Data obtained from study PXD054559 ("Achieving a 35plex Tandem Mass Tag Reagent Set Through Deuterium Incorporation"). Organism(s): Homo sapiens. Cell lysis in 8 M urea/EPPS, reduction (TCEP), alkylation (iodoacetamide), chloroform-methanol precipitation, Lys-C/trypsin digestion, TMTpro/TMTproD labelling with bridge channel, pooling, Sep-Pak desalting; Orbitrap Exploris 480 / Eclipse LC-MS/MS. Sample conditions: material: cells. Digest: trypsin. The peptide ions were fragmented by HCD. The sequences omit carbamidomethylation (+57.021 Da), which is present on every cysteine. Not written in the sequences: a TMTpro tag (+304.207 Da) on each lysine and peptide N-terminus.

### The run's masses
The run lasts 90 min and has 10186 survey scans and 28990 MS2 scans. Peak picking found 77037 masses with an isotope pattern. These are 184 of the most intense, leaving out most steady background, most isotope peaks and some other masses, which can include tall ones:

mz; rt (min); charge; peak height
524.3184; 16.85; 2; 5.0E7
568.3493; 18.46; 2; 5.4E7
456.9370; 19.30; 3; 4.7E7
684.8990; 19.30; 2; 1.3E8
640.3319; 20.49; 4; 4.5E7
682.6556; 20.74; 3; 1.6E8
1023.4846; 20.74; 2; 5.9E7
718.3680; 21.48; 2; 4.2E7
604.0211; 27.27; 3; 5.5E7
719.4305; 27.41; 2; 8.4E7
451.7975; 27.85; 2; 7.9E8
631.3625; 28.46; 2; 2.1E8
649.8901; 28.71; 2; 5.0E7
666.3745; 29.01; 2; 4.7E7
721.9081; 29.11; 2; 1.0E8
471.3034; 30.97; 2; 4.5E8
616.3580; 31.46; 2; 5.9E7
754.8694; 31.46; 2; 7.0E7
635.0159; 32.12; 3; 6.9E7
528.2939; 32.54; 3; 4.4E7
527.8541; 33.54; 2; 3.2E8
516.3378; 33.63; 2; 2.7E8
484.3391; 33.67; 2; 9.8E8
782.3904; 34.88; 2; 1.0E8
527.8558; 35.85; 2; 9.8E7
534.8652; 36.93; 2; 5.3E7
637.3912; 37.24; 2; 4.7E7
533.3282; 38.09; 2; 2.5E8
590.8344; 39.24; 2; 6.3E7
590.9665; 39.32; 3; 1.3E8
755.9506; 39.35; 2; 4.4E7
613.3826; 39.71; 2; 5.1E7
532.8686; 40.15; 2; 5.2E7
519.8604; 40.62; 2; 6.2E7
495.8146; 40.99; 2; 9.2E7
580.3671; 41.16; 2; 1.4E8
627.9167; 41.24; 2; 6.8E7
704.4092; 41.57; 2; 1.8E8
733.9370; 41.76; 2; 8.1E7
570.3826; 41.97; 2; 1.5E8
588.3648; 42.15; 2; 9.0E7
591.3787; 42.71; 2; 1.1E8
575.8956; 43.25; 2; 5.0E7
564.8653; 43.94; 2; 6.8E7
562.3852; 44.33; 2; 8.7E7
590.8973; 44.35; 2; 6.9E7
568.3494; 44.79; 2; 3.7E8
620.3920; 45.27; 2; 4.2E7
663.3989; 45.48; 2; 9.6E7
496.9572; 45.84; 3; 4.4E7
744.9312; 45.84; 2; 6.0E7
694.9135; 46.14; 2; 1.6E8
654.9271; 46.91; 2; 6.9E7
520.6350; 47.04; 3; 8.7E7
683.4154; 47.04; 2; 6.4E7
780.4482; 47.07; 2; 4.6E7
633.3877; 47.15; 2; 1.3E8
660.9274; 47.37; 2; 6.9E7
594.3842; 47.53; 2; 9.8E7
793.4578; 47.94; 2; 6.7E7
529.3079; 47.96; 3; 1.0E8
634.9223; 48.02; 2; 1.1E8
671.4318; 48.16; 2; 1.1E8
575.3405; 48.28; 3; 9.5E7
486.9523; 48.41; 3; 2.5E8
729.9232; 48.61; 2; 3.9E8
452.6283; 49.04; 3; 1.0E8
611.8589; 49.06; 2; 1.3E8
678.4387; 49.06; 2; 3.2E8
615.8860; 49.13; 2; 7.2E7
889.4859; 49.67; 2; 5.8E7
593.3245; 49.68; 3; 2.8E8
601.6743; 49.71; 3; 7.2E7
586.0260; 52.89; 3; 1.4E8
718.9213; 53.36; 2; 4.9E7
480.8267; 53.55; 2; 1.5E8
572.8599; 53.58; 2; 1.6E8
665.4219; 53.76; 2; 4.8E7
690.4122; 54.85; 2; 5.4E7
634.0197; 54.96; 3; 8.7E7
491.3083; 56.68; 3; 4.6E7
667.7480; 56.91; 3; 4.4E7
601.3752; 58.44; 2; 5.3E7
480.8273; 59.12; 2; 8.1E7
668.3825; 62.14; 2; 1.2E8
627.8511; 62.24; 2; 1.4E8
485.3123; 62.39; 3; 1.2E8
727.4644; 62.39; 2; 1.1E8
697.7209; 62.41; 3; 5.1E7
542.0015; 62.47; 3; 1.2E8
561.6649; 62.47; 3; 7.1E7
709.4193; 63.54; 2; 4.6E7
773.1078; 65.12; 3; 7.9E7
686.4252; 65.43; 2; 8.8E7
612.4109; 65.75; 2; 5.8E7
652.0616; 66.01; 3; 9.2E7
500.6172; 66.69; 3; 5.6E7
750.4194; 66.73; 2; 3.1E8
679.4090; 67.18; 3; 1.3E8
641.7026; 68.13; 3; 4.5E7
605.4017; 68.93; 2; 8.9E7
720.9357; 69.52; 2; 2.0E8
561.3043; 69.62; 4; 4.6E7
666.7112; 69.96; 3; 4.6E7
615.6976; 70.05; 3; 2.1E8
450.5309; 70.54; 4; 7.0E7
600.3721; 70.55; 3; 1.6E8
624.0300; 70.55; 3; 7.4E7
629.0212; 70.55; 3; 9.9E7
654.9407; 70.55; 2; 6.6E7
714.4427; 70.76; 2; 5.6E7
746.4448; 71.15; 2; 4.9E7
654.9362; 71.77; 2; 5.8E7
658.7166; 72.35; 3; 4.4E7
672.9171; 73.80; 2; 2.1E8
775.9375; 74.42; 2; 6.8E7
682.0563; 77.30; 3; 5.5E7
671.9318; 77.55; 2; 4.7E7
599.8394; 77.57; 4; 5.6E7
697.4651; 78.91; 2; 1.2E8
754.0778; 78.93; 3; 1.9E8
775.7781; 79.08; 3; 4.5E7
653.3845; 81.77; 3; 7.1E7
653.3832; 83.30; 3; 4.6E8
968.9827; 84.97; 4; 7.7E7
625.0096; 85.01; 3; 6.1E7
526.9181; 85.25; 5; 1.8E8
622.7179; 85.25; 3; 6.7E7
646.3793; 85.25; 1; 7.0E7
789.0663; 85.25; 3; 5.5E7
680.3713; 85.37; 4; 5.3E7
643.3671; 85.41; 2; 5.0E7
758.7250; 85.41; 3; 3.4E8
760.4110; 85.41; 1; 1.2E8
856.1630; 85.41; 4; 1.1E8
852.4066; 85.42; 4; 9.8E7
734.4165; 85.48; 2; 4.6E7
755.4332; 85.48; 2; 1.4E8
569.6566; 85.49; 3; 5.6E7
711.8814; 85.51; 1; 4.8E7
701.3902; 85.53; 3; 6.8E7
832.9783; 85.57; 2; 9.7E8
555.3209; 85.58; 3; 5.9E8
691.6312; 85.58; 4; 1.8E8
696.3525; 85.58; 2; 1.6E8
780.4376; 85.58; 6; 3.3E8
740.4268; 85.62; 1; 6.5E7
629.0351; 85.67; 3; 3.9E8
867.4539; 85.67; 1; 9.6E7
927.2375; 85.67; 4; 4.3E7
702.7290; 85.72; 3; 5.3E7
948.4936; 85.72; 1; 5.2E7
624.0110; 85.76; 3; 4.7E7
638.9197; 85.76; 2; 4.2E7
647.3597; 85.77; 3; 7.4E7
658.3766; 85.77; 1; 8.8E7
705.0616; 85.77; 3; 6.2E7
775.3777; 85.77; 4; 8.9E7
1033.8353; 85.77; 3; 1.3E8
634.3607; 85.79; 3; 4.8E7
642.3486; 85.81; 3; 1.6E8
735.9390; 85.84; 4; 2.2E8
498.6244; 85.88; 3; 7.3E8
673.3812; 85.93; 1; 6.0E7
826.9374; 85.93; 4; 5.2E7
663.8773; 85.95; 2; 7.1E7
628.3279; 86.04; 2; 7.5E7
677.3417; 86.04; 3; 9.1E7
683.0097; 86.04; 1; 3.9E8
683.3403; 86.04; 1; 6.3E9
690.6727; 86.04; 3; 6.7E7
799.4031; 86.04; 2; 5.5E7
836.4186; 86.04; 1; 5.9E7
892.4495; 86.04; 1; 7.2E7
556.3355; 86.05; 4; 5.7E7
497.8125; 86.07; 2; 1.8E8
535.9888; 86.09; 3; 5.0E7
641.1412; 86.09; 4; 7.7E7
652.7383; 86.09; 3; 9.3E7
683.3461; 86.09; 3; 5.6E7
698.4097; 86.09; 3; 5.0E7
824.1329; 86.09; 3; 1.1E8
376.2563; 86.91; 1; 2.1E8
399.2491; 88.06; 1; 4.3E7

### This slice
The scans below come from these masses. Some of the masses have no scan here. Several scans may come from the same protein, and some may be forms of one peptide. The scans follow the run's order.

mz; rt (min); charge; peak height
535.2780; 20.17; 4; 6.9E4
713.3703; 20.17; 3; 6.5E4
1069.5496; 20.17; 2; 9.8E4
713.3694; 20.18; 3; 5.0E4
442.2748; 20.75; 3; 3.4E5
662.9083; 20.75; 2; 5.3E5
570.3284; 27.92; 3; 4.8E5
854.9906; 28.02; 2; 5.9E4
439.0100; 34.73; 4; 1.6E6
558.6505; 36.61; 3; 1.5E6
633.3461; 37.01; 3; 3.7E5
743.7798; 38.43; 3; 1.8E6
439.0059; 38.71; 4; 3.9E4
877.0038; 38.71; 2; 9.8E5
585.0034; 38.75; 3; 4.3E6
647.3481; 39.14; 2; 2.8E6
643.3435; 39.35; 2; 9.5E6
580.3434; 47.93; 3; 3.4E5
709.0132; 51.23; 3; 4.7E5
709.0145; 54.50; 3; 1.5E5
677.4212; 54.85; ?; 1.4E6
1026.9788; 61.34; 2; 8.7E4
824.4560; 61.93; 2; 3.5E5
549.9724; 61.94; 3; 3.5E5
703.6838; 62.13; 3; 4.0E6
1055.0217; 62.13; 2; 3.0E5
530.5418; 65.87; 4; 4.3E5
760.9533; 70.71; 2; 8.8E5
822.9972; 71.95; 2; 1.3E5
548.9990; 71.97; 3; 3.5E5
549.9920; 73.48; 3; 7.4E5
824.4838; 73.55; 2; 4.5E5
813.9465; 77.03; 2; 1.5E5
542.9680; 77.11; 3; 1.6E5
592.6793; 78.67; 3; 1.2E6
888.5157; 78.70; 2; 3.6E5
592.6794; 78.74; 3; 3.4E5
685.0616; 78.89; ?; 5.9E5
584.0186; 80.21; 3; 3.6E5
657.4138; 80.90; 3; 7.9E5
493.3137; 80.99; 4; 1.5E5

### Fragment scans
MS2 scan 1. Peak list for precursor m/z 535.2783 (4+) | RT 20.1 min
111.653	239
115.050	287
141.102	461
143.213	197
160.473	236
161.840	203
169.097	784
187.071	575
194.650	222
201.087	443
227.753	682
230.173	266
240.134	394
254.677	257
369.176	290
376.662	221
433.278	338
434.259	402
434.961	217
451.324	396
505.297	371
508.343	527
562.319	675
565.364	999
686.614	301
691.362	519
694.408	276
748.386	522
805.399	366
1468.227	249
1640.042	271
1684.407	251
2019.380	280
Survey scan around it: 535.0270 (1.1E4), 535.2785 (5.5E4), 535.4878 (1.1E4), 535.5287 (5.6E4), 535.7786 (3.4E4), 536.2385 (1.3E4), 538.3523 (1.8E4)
Peak identities:
- y1 +K, 451.324
- y2 +G, 508.343
- y2^2+, 254.677
- y3 +G, 565.364
- y4 +E, 694.408
- b1 +E, 434.259
- b2 +A, 505.297
- b3 +G, 562.319
- b4 +E, 691.362
- b5 +G, 748.386
- b6 +G, 805.399
- internal GG, 115.050
- internal AP-CO, 141.102
- internal AP, 169.097
- internal GE, 187.071
- internal EA, 201.087
- internal APA, 240.134
- internal AEAP, 369.176
Best hit: EAGEGGEAEAPAAEGGK
Assignment confidence: secure
From: Myristoylated alanine-rich C-kinase substrate (MARCKS, P29966)

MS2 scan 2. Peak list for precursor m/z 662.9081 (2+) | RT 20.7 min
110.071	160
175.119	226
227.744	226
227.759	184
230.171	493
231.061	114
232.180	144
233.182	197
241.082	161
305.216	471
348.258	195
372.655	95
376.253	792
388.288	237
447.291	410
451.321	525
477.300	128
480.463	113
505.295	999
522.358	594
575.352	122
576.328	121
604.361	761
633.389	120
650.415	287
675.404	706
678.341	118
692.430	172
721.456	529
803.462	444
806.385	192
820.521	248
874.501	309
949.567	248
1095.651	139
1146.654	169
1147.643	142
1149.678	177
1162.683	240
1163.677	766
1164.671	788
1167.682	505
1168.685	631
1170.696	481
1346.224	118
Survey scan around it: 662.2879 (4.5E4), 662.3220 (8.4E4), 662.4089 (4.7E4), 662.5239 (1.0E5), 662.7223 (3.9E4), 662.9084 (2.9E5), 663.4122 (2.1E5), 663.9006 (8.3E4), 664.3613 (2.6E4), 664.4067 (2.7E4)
Peak identities:
- y1 +K, 451.321
- y2 +A, 522.358
- y3 +Q, 650.415
- y4 +A, 721.456
- y5 +V, 820.521
- y6 +E, 949.567
- b1 +A, 376.253
- b2 +E, 505.295
- b3 +V, 604.361
- b4 +A, 675.404
- b5 +Q, 803.462
- b6 +A, 874.501
- y3-NH3, 633.389
- a1, 348.258
- a2, 477.300
- tag ion, 305.216
Best hit: AEVAQAK
Assignment confidence: secure
From: Activator of basal transcription 1 (ABT1, Q9ULW3)

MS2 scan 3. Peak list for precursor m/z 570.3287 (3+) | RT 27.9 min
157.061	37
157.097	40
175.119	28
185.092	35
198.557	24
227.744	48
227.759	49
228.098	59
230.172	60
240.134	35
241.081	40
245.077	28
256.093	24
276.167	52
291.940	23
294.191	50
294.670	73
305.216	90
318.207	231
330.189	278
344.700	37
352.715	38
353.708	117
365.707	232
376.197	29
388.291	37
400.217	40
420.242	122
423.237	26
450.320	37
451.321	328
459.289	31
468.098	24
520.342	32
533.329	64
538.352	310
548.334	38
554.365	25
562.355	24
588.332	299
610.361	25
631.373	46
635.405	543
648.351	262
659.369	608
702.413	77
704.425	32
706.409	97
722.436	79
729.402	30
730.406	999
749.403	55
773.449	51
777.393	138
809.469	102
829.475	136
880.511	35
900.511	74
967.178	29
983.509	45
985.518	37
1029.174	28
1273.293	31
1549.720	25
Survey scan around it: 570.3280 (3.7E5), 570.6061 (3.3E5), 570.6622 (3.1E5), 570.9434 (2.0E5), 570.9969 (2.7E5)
Peak identities:
- y1 +K, 451.321
- y2 +S, 538.352
- y3 +P, 635.405
- y3^2+, 318.207
- y4 +S, 722.436
- y5 +S, 809.469
- y6 +A, 880.511
- b2 +PG, 459.289
- b3 +E, 588.332
- b4 +A, 659.369
- b5 +A, 730.406
- b6 +V, 829.475
- b7 +A, 900.511
- y2-H2O, 520.342
- y4-H2O, 704.425
- y4-H2O^2+, 352.715
- a4, 631.373
- a5, 702.413
- internal SP-CO, 157.097
- internal SP, 185.092
- tag ion, 305.216
Best hit: PGEAAVASSPSK
Assignment confidence: secure
From: Myristoylated alanine-rich C-kinase substrate (MARCKS, P29966)

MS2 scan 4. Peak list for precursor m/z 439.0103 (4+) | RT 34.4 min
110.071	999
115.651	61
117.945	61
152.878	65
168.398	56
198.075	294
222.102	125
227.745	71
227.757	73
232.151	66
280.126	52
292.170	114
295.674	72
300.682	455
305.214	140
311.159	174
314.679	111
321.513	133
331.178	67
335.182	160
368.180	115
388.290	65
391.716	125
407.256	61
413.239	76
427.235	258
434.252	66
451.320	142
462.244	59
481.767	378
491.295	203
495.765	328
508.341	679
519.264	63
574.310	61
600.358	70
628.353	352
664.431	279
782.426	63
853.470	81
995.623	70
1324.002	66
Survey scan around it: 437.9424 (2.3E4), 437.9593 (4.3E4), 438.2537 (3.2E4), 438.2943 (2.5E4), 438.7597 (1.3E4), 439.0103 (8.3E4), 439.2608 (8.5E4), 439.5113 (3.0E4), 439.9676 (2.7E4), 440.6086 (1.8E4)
Peak identities:
- y1 +K, 451.320
- y2 +G, 508.341
- y4 +GV, 664.431
- b1 +W, 491.295
- b2 +H, 628.353
- b2^2+, 314.679
- b4 +PG, 782.426
- b4^2+, 391.716
- b5 +A, 853.470
- b5^2+, 427.235
- b6^2+ +H, 495.765
- a2, 600.358
- internal PGAHV, 462.244
- internal PGAHVG, 519.264
- immonium H, 110.071
- tag ion, 305.214
Best hit: WHPGAHVGVGK
Assignment confidence: secure
From: Large ribosomal subunit protein bL27m (MRPL27, Q9P0M9)

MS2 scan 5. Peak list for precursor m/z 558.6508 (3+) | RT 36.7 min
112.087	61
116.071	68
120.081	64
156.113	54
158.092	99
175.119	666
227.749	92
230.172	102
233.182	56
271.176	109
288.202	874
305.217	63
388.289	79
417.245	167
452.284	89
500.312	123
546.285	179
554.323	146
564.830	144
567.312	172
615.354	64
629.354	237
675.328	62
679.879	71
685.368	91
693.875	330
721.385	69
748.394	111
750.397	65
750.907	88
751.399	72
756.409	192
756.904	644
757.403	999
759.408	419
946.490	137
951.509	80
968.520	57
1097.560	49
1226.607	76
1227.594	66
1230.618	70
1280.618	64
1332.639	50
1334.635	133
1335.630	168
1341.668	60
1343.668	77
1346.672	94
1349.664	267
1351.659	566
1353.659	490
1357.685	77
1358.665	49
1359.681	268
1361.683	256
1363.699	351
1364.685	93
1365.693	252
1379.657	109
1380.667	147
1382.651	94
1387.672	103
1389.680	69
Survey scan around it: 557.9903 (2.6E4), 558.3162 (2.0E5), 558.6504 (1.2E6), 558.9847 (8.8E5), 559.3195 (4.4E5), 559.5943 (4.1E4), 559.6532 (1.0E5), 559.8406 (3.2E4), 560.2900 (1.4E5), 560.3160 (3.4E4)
Peak identities:
- y1 +R, 175.119
- y2 +I, 288.202
- y3 +E, 417.245
- y4 +E, 546.285
- y5 +E, 675.328
- y6^2+ +K, 554.323
- b1 +F, 452.284
- b2 +D, 567.312
- b3^2+ +K, 500.312
- b4^2+ +E, 564.830
- b5^2+ +E, 629.354
- b6^2+ +E, 693.875
- y1-NH3, 158.092
- y2-NH3, 271.176
- b6-NH3^2+, 685.368
- immonium R-NH3, 112.087
- immonium F, 120.081
- tag ion, 305.217
Best hit: FDKEEEIR
Assignment confidence: secure
From: Stalled ribosome sensor GCN1 (GCN1, Q92616)

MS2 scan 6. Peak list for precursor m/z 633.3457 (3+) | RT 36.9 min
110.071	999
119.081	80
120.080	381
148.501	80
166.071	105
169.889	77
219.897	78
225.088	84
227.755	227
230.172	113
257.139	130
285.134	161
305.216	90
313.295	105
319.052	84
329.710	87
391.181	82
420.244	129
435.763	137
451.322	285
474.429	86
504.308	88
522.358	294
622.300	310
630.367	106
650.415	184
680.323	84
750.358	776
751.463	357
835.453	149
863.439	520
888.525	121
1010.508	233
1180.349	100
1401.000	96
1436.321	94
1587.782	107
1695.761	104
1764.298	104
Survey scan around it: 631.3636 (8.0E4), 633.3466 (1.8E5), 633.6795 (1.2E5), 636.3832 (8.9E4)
Peak identities:
- y1 +K, 451.322
- y2 +A, 522.358
- y3 +Q, 650.415
- y4 +T, 751.463
- y5 +H, 888.525
- b1 +D, 420.244
- b3 +SD, 622.300
- b4 +Q, 750.358
- b5 +I, 863.439
- b6 +F, 1010.508
- y5-H2O^2+, 435.763
- b9-NH3^2+, 680.323
- a5, 835.453
- internal FH-CO, 257.139
- internal FH, 285.134
- immonium H, 110.071
- immonium F, 120.080
- tag ion, 305.216
Best hit: DSDQIFHTQAK
Assignment confidence: secure
From: Probable ATP-dependent RNA helicase DHX34 (DHX34, Q14147)

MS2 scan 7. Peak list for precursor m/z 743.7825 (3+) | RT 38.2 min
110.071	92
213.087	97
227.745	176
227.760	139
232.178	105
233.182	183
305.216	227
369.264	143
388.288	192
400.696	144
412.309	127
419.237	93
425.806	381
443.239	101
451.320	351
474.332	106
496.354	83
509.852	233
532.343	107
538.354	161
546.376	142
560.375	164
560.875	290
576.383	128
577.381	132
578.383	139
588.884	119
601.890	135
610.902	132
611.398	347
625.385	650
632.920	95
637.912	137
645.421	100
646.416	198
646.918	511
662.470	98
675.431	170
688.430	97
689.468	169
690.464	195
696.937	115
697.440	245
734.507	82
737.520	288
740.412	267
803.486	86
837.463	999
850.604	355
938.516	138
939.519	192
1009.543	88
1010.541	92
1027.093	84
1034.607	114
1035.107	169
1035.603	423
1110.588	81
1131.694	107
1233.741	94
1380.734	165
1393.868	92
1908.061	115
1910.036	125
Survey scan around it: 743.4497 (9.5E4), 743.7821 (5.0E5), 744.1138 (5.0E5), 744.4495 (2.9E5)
Peak identities:
- y1 +K, 451.320
- y2 +S, 538.354
- y3 +S, 625.385
- y4 +D, 740.412
- y5 +P, 837.463
- y5^2+, 419.237
- y6 +T, 938.516
- y7 +A, 1009.543
- b1 +K, 737.520
- b1^2+, 369.264
- b2 +L, 850.604
- b2^2+, 425.806
- b3^2+ +P, 474.332
- b4^2+ +A, 509.852
- b5^2+ +T, 560.375
- b6^2+ +T, 610.902
- b7^2+ +A, 646.416
- b8^2+ +T, 696.937
- b6-H2O^2+, 601.890
- b8-NH3^2+, 688.430
- internal PD, 213.087
- tag ion, 305.216
- y7 isotope, 1010.541
Best hit: KLPATTATPDSSK
Assignment confidence: secure
From: SH3 domain-containing kinase-binding protein 1 (SH3KBP1, Q96B97)

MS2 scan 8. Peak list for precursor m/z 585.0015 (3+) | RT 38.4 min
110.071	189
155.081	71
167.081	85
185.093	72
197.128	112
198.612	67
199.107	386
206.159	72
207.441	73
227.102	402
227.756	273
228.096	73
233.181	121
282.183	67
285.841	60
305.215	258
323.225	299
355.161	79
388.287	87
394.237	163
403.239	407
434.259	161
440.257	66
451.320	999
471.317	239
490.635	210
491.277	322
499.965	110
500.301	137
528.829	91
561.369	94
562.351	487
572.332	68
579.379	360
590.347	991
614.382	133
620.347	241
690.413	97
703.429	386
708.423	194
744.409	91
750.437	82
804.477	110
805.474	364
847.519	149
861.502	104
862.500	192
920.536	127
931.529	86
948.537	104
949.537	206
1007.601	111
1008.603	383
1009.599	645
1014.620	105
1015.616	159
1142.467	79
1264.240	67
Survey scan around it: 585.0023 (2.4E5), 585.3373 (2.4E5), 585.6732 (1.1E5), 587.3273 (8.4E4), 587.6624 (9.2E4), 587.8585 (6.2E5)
Peak identities:
- y1 +K, 451.320
- y2 +Q, 579.379
- y3 +E, 708.423
- y4 +P, 805.474
- y4^2+, 403.239
- y6 +GS, 949.537
- b1 +E, 434.259
- b2 +G, 491.277
- b3 +V, 590.347
- b4 +L, 703.429
- b5 +T, 804.477
- b6 +G, 861.502
- b7 +S, 948.537
- y2-H2O, 561.369
- y3-H2O, 690.413
- y4-H2O^2+, 394.237
- y6-H2O, 931.529
- b3-H2O, 572.332
- a3, 562.351
- a7, 920.536
- internal SP-H2O, 167.081
- internal SP, 185.093
- internal PE-CO, 199.107
- internal PE, 227.102
- internal PEQ, 355.161
- tag ion, 305.215
Best hit: EGVLTGSPEQK
Assignment confidence: probable
From: Stalled ribosome sensor GCN1 (GCN1, Q92616)

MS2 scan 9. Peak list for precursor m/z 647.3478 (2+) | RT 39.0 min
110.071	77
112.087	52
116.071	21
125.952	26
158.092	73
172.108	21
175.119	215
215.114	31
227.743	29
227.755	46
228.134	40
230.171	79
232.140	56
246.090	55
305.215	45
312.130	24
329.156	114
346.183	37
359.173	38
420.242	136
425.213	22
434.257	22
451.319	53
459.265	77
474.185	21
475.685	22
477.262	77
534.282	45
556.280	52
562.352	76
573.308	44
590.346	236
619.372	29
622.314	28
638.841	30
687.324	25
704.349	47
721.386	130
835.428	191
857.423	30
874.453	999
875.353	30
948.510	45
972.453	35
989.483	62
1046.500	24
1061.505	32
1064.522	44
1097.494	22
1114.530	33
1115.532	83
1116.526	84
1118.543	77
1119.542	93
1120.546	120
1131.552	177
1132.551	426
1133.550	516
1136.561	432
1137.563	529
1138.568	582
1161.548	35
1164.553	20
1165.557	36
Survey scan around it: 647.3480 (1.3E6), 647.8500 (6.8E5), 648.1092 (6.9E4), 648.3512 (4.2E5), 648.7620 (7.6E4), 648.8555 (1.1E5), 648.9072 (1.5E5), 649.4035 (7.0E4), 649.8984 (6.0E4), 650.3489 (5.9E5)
Peak identities:
- y1 +R, 175.119
- y2 +G, 232.140
- y3 +N, 346.183
- y4 +L, 459.265
- y5 +N, 573.308
- y6 +M, 704.349
- y8 +GI, 874.453
- b1 +D, 420.242
- b2 +G, 477.262
- b3 +I, 590.346
- b4 +M, 721.386
- b5 +N, 835.428
- b6 +L, 948.510
- y1-NH3, 158.092
- y2-NH3, 215.114
- y3-NH3, 329.156
- y5-NH3, 556.280
- y6-NH3, 687.324
- y8-NH3, 857.423
- a3, 562.352
- internal IMN, 359.173
- immonium R-NH3, 112.087
- tag ion, 305.215
Best hit: DGIMNLNGR
Assignment confidence: secure
From: Transcription initiation factor IIA subunit 1 (GTF2A1, P52655)

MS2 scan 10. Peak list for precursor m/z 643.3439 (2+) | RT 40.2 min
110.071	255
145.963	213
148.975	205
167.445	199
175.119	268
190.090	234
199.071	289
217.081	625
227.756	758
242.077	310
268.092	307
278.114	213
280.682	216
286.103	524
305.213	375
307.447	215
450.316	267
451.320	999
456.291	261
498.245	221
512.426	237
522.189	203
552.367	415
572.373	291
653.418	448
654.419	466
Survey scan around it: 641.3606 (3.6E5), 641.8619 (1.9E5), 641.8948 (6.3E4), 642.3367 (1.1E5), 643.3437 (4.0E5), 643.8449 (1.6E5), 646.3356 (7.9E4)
Peak identities: nothing assigned
Best hit: no peptide assigned

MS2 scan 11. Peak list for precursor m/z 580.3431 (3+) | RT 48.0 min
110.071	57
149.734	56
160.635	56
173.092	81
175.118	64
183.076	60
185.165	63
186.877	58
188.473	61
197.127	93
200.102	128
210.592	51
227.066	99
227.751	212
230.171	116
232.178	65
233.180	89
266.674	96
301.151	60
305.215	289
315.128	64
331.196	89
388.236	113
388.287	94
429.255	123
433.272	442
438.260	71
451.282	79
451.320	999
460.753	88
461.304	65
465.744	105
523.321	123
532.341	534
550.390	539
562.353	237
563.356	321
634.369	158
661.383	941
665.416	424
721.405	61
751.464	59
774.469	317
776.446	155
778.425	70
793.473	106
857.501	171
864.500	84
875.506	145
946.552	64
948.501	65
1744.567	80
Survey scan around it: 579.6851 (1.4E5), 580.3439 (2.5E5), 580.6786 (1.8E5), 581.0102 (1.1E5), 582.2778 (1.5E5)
Peak identities:
- y1 +K, 451.320
- y2 +V, 550.390
- y3 +D, 665.416
- y4 +Q, 793.473
- b1 +Q, 433.272
- b2 +V, 532.341
- b3 +E, 661.383
- b4 +L, 774.469
- b5 +T, 875.506
- b6 +A, 946.552
- y4-NH3, 776.446
- y4-H2O^2+, 388.236
- b5-H2O, 857.501
- internal TA, 173.092
- internal AQ, 200.102
- internal TAQ, 301.151
- internal AQD, 315.128
- tag ion, 305.215
Best hit: QVELTAQDVK
Assignment confidence: secure
From: Nitric oxide-associated protein 1 (NOA1, Q8NC60)

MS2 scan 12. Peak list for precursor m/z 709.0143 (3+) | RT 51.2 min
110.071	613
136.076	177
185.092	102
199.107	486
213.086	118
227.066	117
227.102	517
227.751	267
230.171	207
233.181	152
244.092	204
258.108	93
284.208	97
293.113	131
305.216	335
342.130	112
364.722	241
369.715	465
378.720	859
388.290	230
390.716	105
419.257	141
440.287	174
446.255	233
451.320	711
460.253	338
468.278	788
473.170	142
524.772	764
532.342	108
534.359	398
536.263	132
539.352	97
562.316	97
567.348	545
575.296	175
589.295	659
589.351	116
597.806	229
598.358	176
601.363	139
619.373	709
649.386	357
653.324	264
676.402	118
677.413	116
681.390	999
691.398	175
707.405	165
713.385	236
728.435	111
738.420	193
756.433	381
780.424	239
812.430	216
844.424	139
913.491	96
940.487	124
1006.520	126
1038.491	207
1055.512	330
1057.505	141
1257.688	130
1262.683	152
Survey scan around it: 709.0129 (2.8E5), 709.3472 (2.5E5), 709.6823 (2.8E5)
Peak identities:
- y1 +K, 451.320
- y2 +M(+15.99), 598.358
- y3 +D, 713.385
- y4 +M, 844.424
- b1 +Y, 468.278
- b2 +V, 567.348
- b3 +N, 681.390
- b4 +M, 812.430
- b5 +Q, 940.487
- b6 +D, 1055.512
- y2-CH4SO, 534.359
- y3-CH4SO, 649.386
- y4-CH4SO, 780.424
- y6-CH4SO, 1006.520
- b6-NH3, 1038.491
- a1, 440.287
- a2, 539.352
- internal DPE, 342.130
- internal DPEM, 473.170
- immonium Y, 136.076
- tag ion, 305.216
Best hit: YVNMQDPEMDM(+15.99)K
Assignment confidence: secure
From: NADH dehydrogenase [ubiquinone] iron-sulfur protein 8, mitochondrial (NDUFS8, O00217)

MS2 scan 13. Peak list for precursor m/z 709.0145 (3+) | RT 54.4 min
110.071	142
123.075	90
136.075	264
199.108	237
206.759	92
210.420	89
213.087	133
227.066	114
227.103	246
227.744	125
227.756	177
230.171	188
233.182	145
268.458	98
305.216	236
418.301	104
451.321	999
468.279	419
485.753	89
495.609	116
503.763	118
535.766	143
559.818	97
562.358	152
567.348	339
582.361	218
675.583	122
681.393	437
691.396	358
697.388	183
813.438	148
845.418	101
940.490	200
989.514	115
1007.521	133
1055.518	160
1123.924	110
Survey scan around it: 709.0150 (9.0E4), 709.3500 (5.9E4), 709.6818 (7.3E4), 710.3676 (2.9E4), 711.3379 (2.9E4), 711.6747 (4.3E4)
Same precursor as scan 12, but 3 min later. A modification may sit on another residue here, which would move the fragments between the two sites. The peaks in common include scan 12's b1, b2, b3, b5, b6 and y1.
Peak identities:
- y1 +K, 451.321
- y2 +M, 582.361
- y3 +D, 697.388
- y6^2+ +PEM(+15.99), 535.766
- b1 +Y, 468.279
- b2 +V, 567.348
- b3 +N, 681.393
- b5 +MQ, 940.490
- b6 +D, 1055.518
- y6-CH4SO^2+, 503.763
- internal PE-CO, 199.108
- internal DP, 213.087
- internal PE, 227.103
- immonium Y, 136.075
- tag ion, 305.216
Best hit: YVNMQDPEM(+15.99)DMK
Assignment confidence: secure
From: NADH dehydrogenase [ubiquinone] iron-sulfur protein 8, mitochondrial (NDUFS8, O00217)

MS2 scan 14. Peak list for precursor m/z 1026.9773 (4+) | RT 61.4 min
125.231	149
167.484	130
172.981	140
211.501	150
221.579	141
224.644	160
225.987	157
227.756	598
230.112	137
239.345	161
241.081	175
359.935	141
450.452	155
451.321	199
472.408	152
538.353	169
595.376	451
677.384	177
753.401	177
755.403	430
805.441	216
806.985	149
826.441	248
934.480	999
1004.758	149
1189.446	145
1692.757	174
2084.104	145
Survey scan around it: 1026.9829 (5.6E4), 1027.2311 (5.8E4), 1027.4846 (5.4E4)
Peak identities:
- y1 +K, 451.321
- y2 +S, 538.353
- y3 +G, 595.376
- y4 +C, 755.403
- y5 +A, 826.441
- b4, 677.384
- b5 +Q, 805.441
- b6 +E, 934.480
- internal QT, 230.112
Best hit: AATEQEPLEGTEQTLDAEEEQEESEEAACGSK selected as M+1
Assignment confidence: probable
From: Activator of basal transcription 1 (ABT1, Q9ULW3)

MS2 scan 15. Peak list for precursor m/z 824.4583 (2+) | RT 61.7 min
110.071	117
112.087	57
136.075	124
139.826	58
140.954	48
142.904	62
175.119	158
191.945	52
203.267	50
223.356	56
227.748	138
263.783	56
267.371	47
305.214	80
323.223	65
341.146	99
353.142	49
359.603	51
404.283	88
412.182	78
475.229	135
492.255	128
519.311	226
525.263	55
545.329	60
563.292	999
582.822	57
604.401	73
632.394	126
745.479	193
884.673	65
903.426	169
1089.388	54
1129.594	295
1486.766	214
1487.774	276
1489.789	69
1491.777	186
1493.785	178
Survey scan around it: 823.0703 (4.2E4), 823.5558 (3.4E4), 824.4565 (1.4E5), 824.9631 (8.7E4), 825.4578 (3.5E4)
Peak identities:
- y1 +R, 175.119
- y4 +PGY, 492.255
- y5 +A, 563.292
- y8 +PQD, 903.426
- y10 +LL, 1129.594
- b1 +V, 404.283
- b2 +D, 519.311
- b3 +L, 632.394
- b4 +L, 745.479
- y4-NH3, 475.229
- a3, 604.401
- internal PQD, 341.146
- internal PQDA, 412.182
- immonium R-NH3, 112.087
- immonium Y, 136.075
- tag ion, 305.214
Best hit: VDLLPQDAPGYR
Assignment confidence: secure
From: Nitric oxide-associated protein 1 (NOA1, Q8NC60)

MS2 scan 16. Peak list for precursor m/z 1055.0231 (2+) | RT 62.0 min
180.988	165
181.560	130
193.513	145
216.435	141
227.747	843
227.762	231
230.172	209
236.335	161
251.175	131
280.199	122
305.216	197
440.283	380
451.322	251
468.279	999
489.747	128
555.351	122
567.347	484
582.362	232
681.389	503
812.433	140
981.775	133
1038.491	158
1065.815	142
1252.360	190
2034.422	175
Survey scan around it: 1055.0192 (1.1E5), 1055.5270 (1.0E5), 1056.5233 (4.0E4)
Relative to scan 12, the neutral mass is about 15.99 Da lighter. The peaks in common include scan 12's b1, b2, b3, b4 and y1. Moved by the same mass: scan 12's y2 to 582.362.
Peak identities:
- y1 +K, 451.322
- y2 +M, 582.362
- b1 +Y, 468.279
- b2 +V, 567.347
- b3 +N, 681.389
- b4 +M, 812.433
- b6-NH3, 1038.491
- a1, 440.283
- tag ion, 305.216
Best hit: YVNMQDPEMDMK
Assignment confidence: secure
From: NADH dehydrogenase [ubiquinone] iron-sulfur protein 8, mitochondrial (NDUFS8, O00217)

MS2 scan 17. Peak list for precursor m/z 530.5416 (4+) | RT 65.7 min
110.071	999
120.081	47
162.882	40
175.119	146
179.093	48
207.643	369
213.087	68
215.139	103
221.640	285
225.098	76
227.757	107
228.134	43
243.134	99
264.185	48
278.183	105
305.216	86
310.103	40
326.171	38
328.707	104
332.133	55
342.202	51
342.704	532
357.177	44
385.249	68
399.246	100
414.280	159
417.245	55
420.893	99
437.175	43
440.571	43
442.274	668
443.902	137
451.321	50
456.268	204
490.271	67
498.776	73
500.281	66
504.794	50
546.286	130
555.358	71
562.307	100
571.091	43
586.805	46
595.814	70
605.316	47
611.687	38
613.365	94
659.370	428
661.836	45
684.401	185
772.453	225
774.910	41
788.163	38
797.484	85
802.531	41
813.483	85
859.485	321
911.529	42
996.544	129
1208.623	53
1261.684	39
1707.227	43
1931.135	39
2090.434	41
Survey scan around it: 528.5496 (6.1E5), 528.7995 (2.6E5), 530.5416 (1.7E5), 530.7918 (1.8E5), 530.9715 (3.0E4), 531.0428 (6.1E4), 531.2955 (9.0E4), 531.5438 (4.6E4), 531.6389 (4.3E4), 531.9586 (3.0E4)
Peak identities:
- y1 +R, 175.119
- y10, 1208.623
- y11^2+ +N, 661.836
- b1 +H, 442.274
- b1^2+, 221.640
- b2 +L, 555.358
- b2^2+, 278.183
- b3 +E, 684.401
- b3^2+, 342.704
- b4 +I, 797.484
- b4^2+, 399.246
- b5 +N, 911.529
- b5^2+, 456.268
- b6^2+ +P, 504.794
- b7^2+ +D, 562.307
- b8^3+ +H, 420.893
- y4-H2O, 500.281
- a1, 414.280
- internal PD, 213.087
- internal TL, 215.139
- internal IN, 228.134
- internal LE, 243.134
- internal EIN, 357.177
- immonium H, 110.071
- tag ion, 305.216
Best hit: HLEINPDHPIMETLR
Assignment confidence: probable
From: Putative heat shock protein HSP 90-beta-3 (HSP90AB3P, Q58FF7)

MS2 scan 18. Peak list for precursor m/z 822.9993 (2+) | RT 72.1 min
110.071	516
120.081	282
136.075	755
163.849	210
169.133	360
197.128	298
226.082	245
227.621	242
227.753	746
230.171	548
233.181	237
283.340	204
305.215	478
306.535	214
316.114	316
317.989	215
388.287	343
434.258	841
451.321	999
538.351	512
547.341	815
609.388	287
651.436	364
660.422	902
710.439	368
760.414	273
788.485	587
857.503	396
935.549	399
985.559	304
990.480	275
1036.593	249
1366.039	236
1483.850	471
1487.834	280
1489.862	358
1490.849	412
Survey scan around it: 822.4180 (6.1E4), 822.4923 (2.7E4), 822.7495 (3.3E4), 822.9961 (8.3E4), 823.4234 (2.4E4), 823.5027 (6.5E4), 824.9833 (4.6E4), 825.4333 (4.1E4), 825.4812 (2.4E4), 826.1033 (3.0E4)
Peak identities:
- y1 +K, 451.321
- y2 +S, 538.351
- y3 +A, 609.388
- y4 +T, 710.439
- y5 +F, 857.503
- y6 +Q, 985.559
- b1 +E, 434.258
- b2 +L, 547.341
- b3 +L, 660.422
- b4 +Q, 788.485
- b5 +F, 935.549
- b6 +T, 1036.593
- immonium F, 120.081
- tag ion, 305.215
Best hit: ELLQFTASK
Assignment confidence: secure
From: Probable ATP-dependent RNA helicase DHX34 (DHX34, Q14147)

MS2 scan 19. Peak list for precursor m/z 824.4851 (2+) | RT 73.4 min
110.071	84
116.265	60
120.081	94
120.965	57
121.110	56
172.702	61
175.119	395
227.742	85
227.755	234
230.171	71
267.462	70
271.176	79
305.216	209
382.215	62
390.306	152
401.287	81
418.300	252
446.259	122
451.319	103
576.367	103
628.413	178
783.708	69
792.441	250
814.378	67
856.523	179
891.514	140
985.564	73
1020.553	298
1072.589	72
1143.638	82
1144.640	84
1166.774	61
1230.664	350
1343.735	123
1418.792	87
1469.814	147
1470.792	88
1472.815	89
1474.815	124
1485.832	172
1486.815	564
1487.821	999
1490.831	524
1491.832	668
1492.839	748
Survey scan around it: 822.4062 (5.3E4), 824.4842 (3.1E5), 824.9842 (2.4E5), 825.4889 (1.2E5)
Peak identities:
- y1 +R, 175.119
- y3 +LI, 401.287
- y5 +VQ, 628.413
- y7 +VE, 856.523
- y8 +E, 985.564
- y9 +S, 1072.589
- y10 +A, 1143.638
- y11 +S, 1230.664
- b1 +L, 418.300
- b3 +SA, 576.367
- b5 +SE, 792.441
- b6 +V, 891.514
- b7 +E, 1020.553
- y2-NH3, 271.176
- b10-NH3, 1343.735
- a1, 390.306
- tag ion, 305.216
- y10 isotope, 1144.640
Best hit: LSASEVEVQLIR
Assignment confidence: secure
From: Centrosomal protein of 85 kDa (CEP85, Q6P2H3)

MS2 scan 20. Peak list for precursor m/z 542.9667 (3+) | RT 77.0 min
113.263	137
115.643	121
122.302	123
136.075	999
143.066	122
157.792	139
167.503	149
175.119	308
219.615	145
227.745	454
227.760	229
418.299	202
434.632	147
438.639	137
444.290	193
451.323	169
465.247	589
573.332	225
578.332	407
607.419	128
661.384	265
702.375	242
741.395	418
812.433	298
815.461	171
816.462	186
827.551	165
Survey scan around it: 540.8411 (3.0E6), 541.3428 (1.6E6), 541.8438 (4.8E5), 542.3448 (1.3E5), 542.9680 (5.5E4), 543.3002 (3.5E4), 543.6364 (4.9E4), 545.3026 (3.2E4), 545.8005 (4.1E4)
Peak identities:
- y1 +R, 175.119
- y4 +GIV, 444.290
- y5 +E, 573.332
- y6 +E, 702.375
- y7 +L, 815.461
- b1 +C, 465.247
- b2 +L, 578.332
- b3 +Y, 741.395
- b4 +A, 812.433
- immonium Y, 136.075
Best hit: CLYALEEGIVR
Assignment confidence: secure
From: Large ribosomal subunit protein bL27m (MRPL27, Q9P0M9)

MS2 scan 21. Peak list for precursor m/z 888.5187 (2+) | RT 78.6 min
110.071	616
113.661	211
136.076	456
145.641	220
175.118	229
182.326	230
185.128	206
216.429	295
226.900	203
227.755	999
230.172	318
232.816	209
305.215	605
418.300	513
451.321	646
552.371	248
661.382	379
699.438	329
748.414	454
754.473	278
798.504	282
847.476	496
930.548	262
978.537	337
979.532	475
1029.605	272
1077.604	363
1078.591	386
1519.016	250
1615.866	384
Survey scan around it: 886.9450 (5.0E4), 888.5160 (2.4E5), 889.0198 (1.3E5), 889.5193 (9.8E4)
Peak identities:
- y1 +K, 451.321
- y2 +T, 552.371
- y3 +F, 699.438
- y4 +V, 798.504
- b1 +L, 418.300
- b3 +NE, 661.382
- b4 +S, 748.414
- b5 +V, 847.476
- b6 +M, 978.537
- b7 +V, 1077.604
- tag ion, 305.215
Best hit: LNESVMVFTK
Assignment confidence: secure
From: E3 ubiquitin-protein ligase RAD18 (RAD18, Q9NS91)

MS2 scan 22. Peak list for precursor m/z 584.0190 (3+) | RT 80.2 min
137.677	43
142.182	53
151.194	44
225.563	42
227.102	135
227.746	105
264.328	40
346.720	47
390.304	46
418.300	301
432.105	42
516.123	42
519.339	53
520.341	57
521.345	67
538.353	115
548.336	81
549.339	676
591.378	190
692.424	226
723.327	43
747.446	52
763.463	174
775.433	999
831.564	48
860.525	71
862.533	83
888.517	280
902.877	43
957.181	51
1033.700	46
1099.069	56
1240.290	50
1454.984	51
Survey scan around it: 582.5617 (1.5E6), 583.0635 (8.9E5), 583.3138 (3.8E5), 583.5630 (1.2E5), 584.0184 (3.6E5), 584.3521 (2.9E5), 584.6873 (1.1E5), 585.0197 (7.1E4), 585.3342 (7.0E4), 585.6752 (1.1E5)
Peak identities:
- y2 +S(-18.01)K, 520.341
- y3 +A, 591.378
- y4 +T, 692.424
- y4^2+, 346.720
- y5 +A, 763.463
- y6 +V, 862.533
- b1 +L, 418.300
- b2 +M, 549.339
- b4 +PE, 775.433
- b5 +I, 888.517
- a1, 390.304
- a2, 521.345
- a5, 860.525
- internal PE, 227.102
Best hit: LMPEIVATAS(-18.01)K
Assignment confidence: favoured
Could also be: LMPEIVAT(-18.01)ASK (outside chance)
From: Stalled ribosome sensor GCN1 (GCN1, Q92616)

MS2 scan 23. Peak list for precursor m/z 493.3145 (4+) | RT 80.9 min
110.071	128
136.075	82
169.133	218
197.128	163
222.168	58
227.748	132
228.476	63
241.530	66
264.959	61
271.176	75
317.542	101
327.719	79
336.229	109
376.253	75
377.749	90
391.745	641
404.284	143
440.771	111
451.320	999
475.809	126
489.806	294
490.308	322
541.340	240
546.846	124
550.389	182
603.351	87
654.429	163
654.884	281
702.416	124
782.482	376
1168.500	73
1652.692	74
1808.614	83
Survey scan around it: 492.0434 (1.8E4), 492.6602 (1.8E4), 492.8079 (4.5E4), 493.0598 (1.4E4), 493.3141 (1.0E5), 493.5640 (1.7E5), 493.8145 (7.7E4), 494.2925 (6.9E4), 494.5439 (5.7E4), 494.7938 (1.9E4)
Peak identities:
- y1 +K, 451.320
- y2 +V, 550.389
- b1 +V, 404.284
- b2 +H, 541.340
- b2^2+, 271.176
- b3 +I, 654.429
- b3^2+, 327.719
- b4 +Q, 782.482
- b4^2+, 391.745
- b6^2+ +PV, 489.806
- b10-NH3^2+, 702.416
- internal PV-CO, 169.133
- internal PV, 197.128
- immonium H, 110.071
- b6^2+ isotope, 490.308
Best hit: VHIQPVITDLVK
Assignment confidence: secure
From: Methyltransferase HEMK2 (HEMK2, Q9Y5N5)

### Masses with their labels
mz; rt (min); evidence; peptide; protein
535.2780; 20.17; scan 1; EAGEGGEAEAPAAEGGK; MARCKS
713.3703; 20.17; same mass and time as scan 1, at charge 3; EAGEGGEAEAPAAEGGK; MARCKS
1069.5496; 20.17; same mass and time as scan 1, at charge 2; EAGEGGEAEAPAAEGGK; MARCKS
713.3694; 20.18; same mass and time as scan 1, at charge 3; EAGEGGEAEAPAAEGGK; MARCKS
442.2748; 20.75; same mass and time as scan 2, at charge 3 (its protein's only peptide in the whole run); AEVAQAK; ABT1 (rests on one peptide)
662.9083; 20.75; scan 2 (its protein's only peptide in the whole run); AEVAQAK; ABT1 (rests on one peptide)
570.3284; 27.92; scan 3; PGEAAVASSPSK; MARCKS
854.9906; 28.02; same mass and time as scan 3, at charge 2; PGEAAVASSPSK; MARCKS
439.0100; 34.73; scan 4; WHPGAHVGVGK; MRPL27
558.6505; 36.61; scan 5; FDKEEEIR; GCN1
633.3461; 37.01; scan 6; DSDQIFHTQAK; DHX34
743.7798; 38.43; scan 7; KLPATTATPDSSK; SH3KBP1
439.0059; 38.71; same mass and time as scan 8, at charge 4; EGVLTGSPEQK; GCN1
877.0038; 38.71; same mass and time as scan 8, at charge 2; EGVLTGSPEQK; GCN1
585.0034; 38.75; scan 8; EGVLTGSPEQK; GCN1
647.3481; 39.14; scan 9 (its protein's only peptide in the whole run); DGIMNLNGR; GTF2A1 (rests on one peptide)
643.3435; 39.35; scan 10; not assigned; -
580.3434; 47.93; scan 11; QVELTAQDVK; NOA1
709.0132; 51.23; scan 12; YVNMQDPEMDM(+15.99)K; NDUFS8
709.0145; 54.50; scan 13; YVNMQDPEM(+15.99)DMK; NDUFS8
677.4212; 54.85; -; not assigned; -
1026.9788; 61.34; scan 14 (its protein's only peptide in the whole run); AATEQEPLEGTEQTLDAEEEQEESEEAACGSK selected as M+1; ABT1 (rests on one peptide)
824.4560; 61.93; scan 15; VDLLPQDAPGYR; NOA1
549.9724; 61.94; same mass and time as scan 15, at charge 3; VDLLPQDAPGYR; NOA1
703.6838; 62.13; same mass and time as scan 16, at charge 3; YVNMQDPEMDMK; NDUFS8
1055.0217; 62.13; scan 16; YVNMQDPEMDMK; NDUFS8
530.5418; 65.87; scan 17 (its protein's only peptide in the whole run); HLEINPDHPIMETLR; HSP90AB3P (rests on one peptide)
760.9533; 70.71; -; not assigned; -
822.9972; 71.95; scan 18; ELLQFTASK; DHX34
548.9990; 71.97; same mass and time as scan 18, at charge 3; ELLQFTASK; DHX34
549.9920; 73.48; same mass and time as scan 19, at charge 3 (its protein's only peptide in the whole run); LSASEVEVQLIR; CEP85 (rests on one peptide)
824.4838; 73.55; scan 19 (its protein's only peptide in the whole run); LSASEVEVQLIR; CEP85 (rests on one peptide)
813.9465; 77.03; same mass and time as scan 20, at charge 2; CLYALEEGIVR; MRPL27
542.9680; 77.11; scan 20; CLYALEEGIVR; MRPL27
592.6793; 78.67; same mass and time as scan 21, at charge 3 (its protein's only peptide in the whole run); LNESVMVFTK; RAD18 (rests on one peptide)
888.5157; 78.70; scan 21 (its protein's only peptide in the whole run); LNESVMVFTK; RAD18 (rests on one peptide)
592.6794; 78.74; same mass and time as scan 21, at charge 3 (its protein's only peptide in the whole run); LNESVMVFTK; RAD18 (rests on one peptide)
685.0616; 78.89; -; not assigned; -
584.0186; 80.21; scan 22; LMPEIVATAS(-18.01)K (site uncertain); GCN1
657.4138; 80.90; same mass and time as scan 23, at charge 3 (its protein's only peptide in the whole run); VHIQPVITDLVK; HEMK2 (rests on one peptide)
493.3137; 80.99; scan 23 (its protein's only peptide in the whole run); VHIQPVITDLVK; HEMK2 (rests on one peptide)

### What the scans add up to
- Scans 1 and 3: 2 peptides of Myristoylated alanine-rich C-kinase substrate (MARCKS, P29966). These scans cover residues 19-30 and 177-193 of its 332 residues.
- Scans 2 and 14: 2 peptides of Activator of basal transcription 1 (ABT1, Q9ULW3). These scans cover residues 9-40 and 173-179 of its 272 residues.
- Scans 4 and 20: 2 peptides of Large ribosomal subunit protein bL27m (MRPL27, Q9P0M9). These scans cover residues 75-85 and 88-98 of its 148 residues.
- Scans 5, 8 and 22: 3 peptides of Stalled ribosome sensor GCN1 (GCN1, Q92616). These scans cover residues 1135-1142, 1735-1745 and 2270-2280 of its 2671 residues.
- Scans 6 and 18: 2 peptides of Probable ATP-dependent RNA helicase DHX34 (DHX34, Q14147). These scans cover residues 824-834 and 986-994 of its 1143 residues.
- Scans 11 and 15: 2 peptides of Nitric oxide-associated protein 1 (NOA1, Q8NC60). These scans cover residues 250-261 and 480-489 of its 698 residues.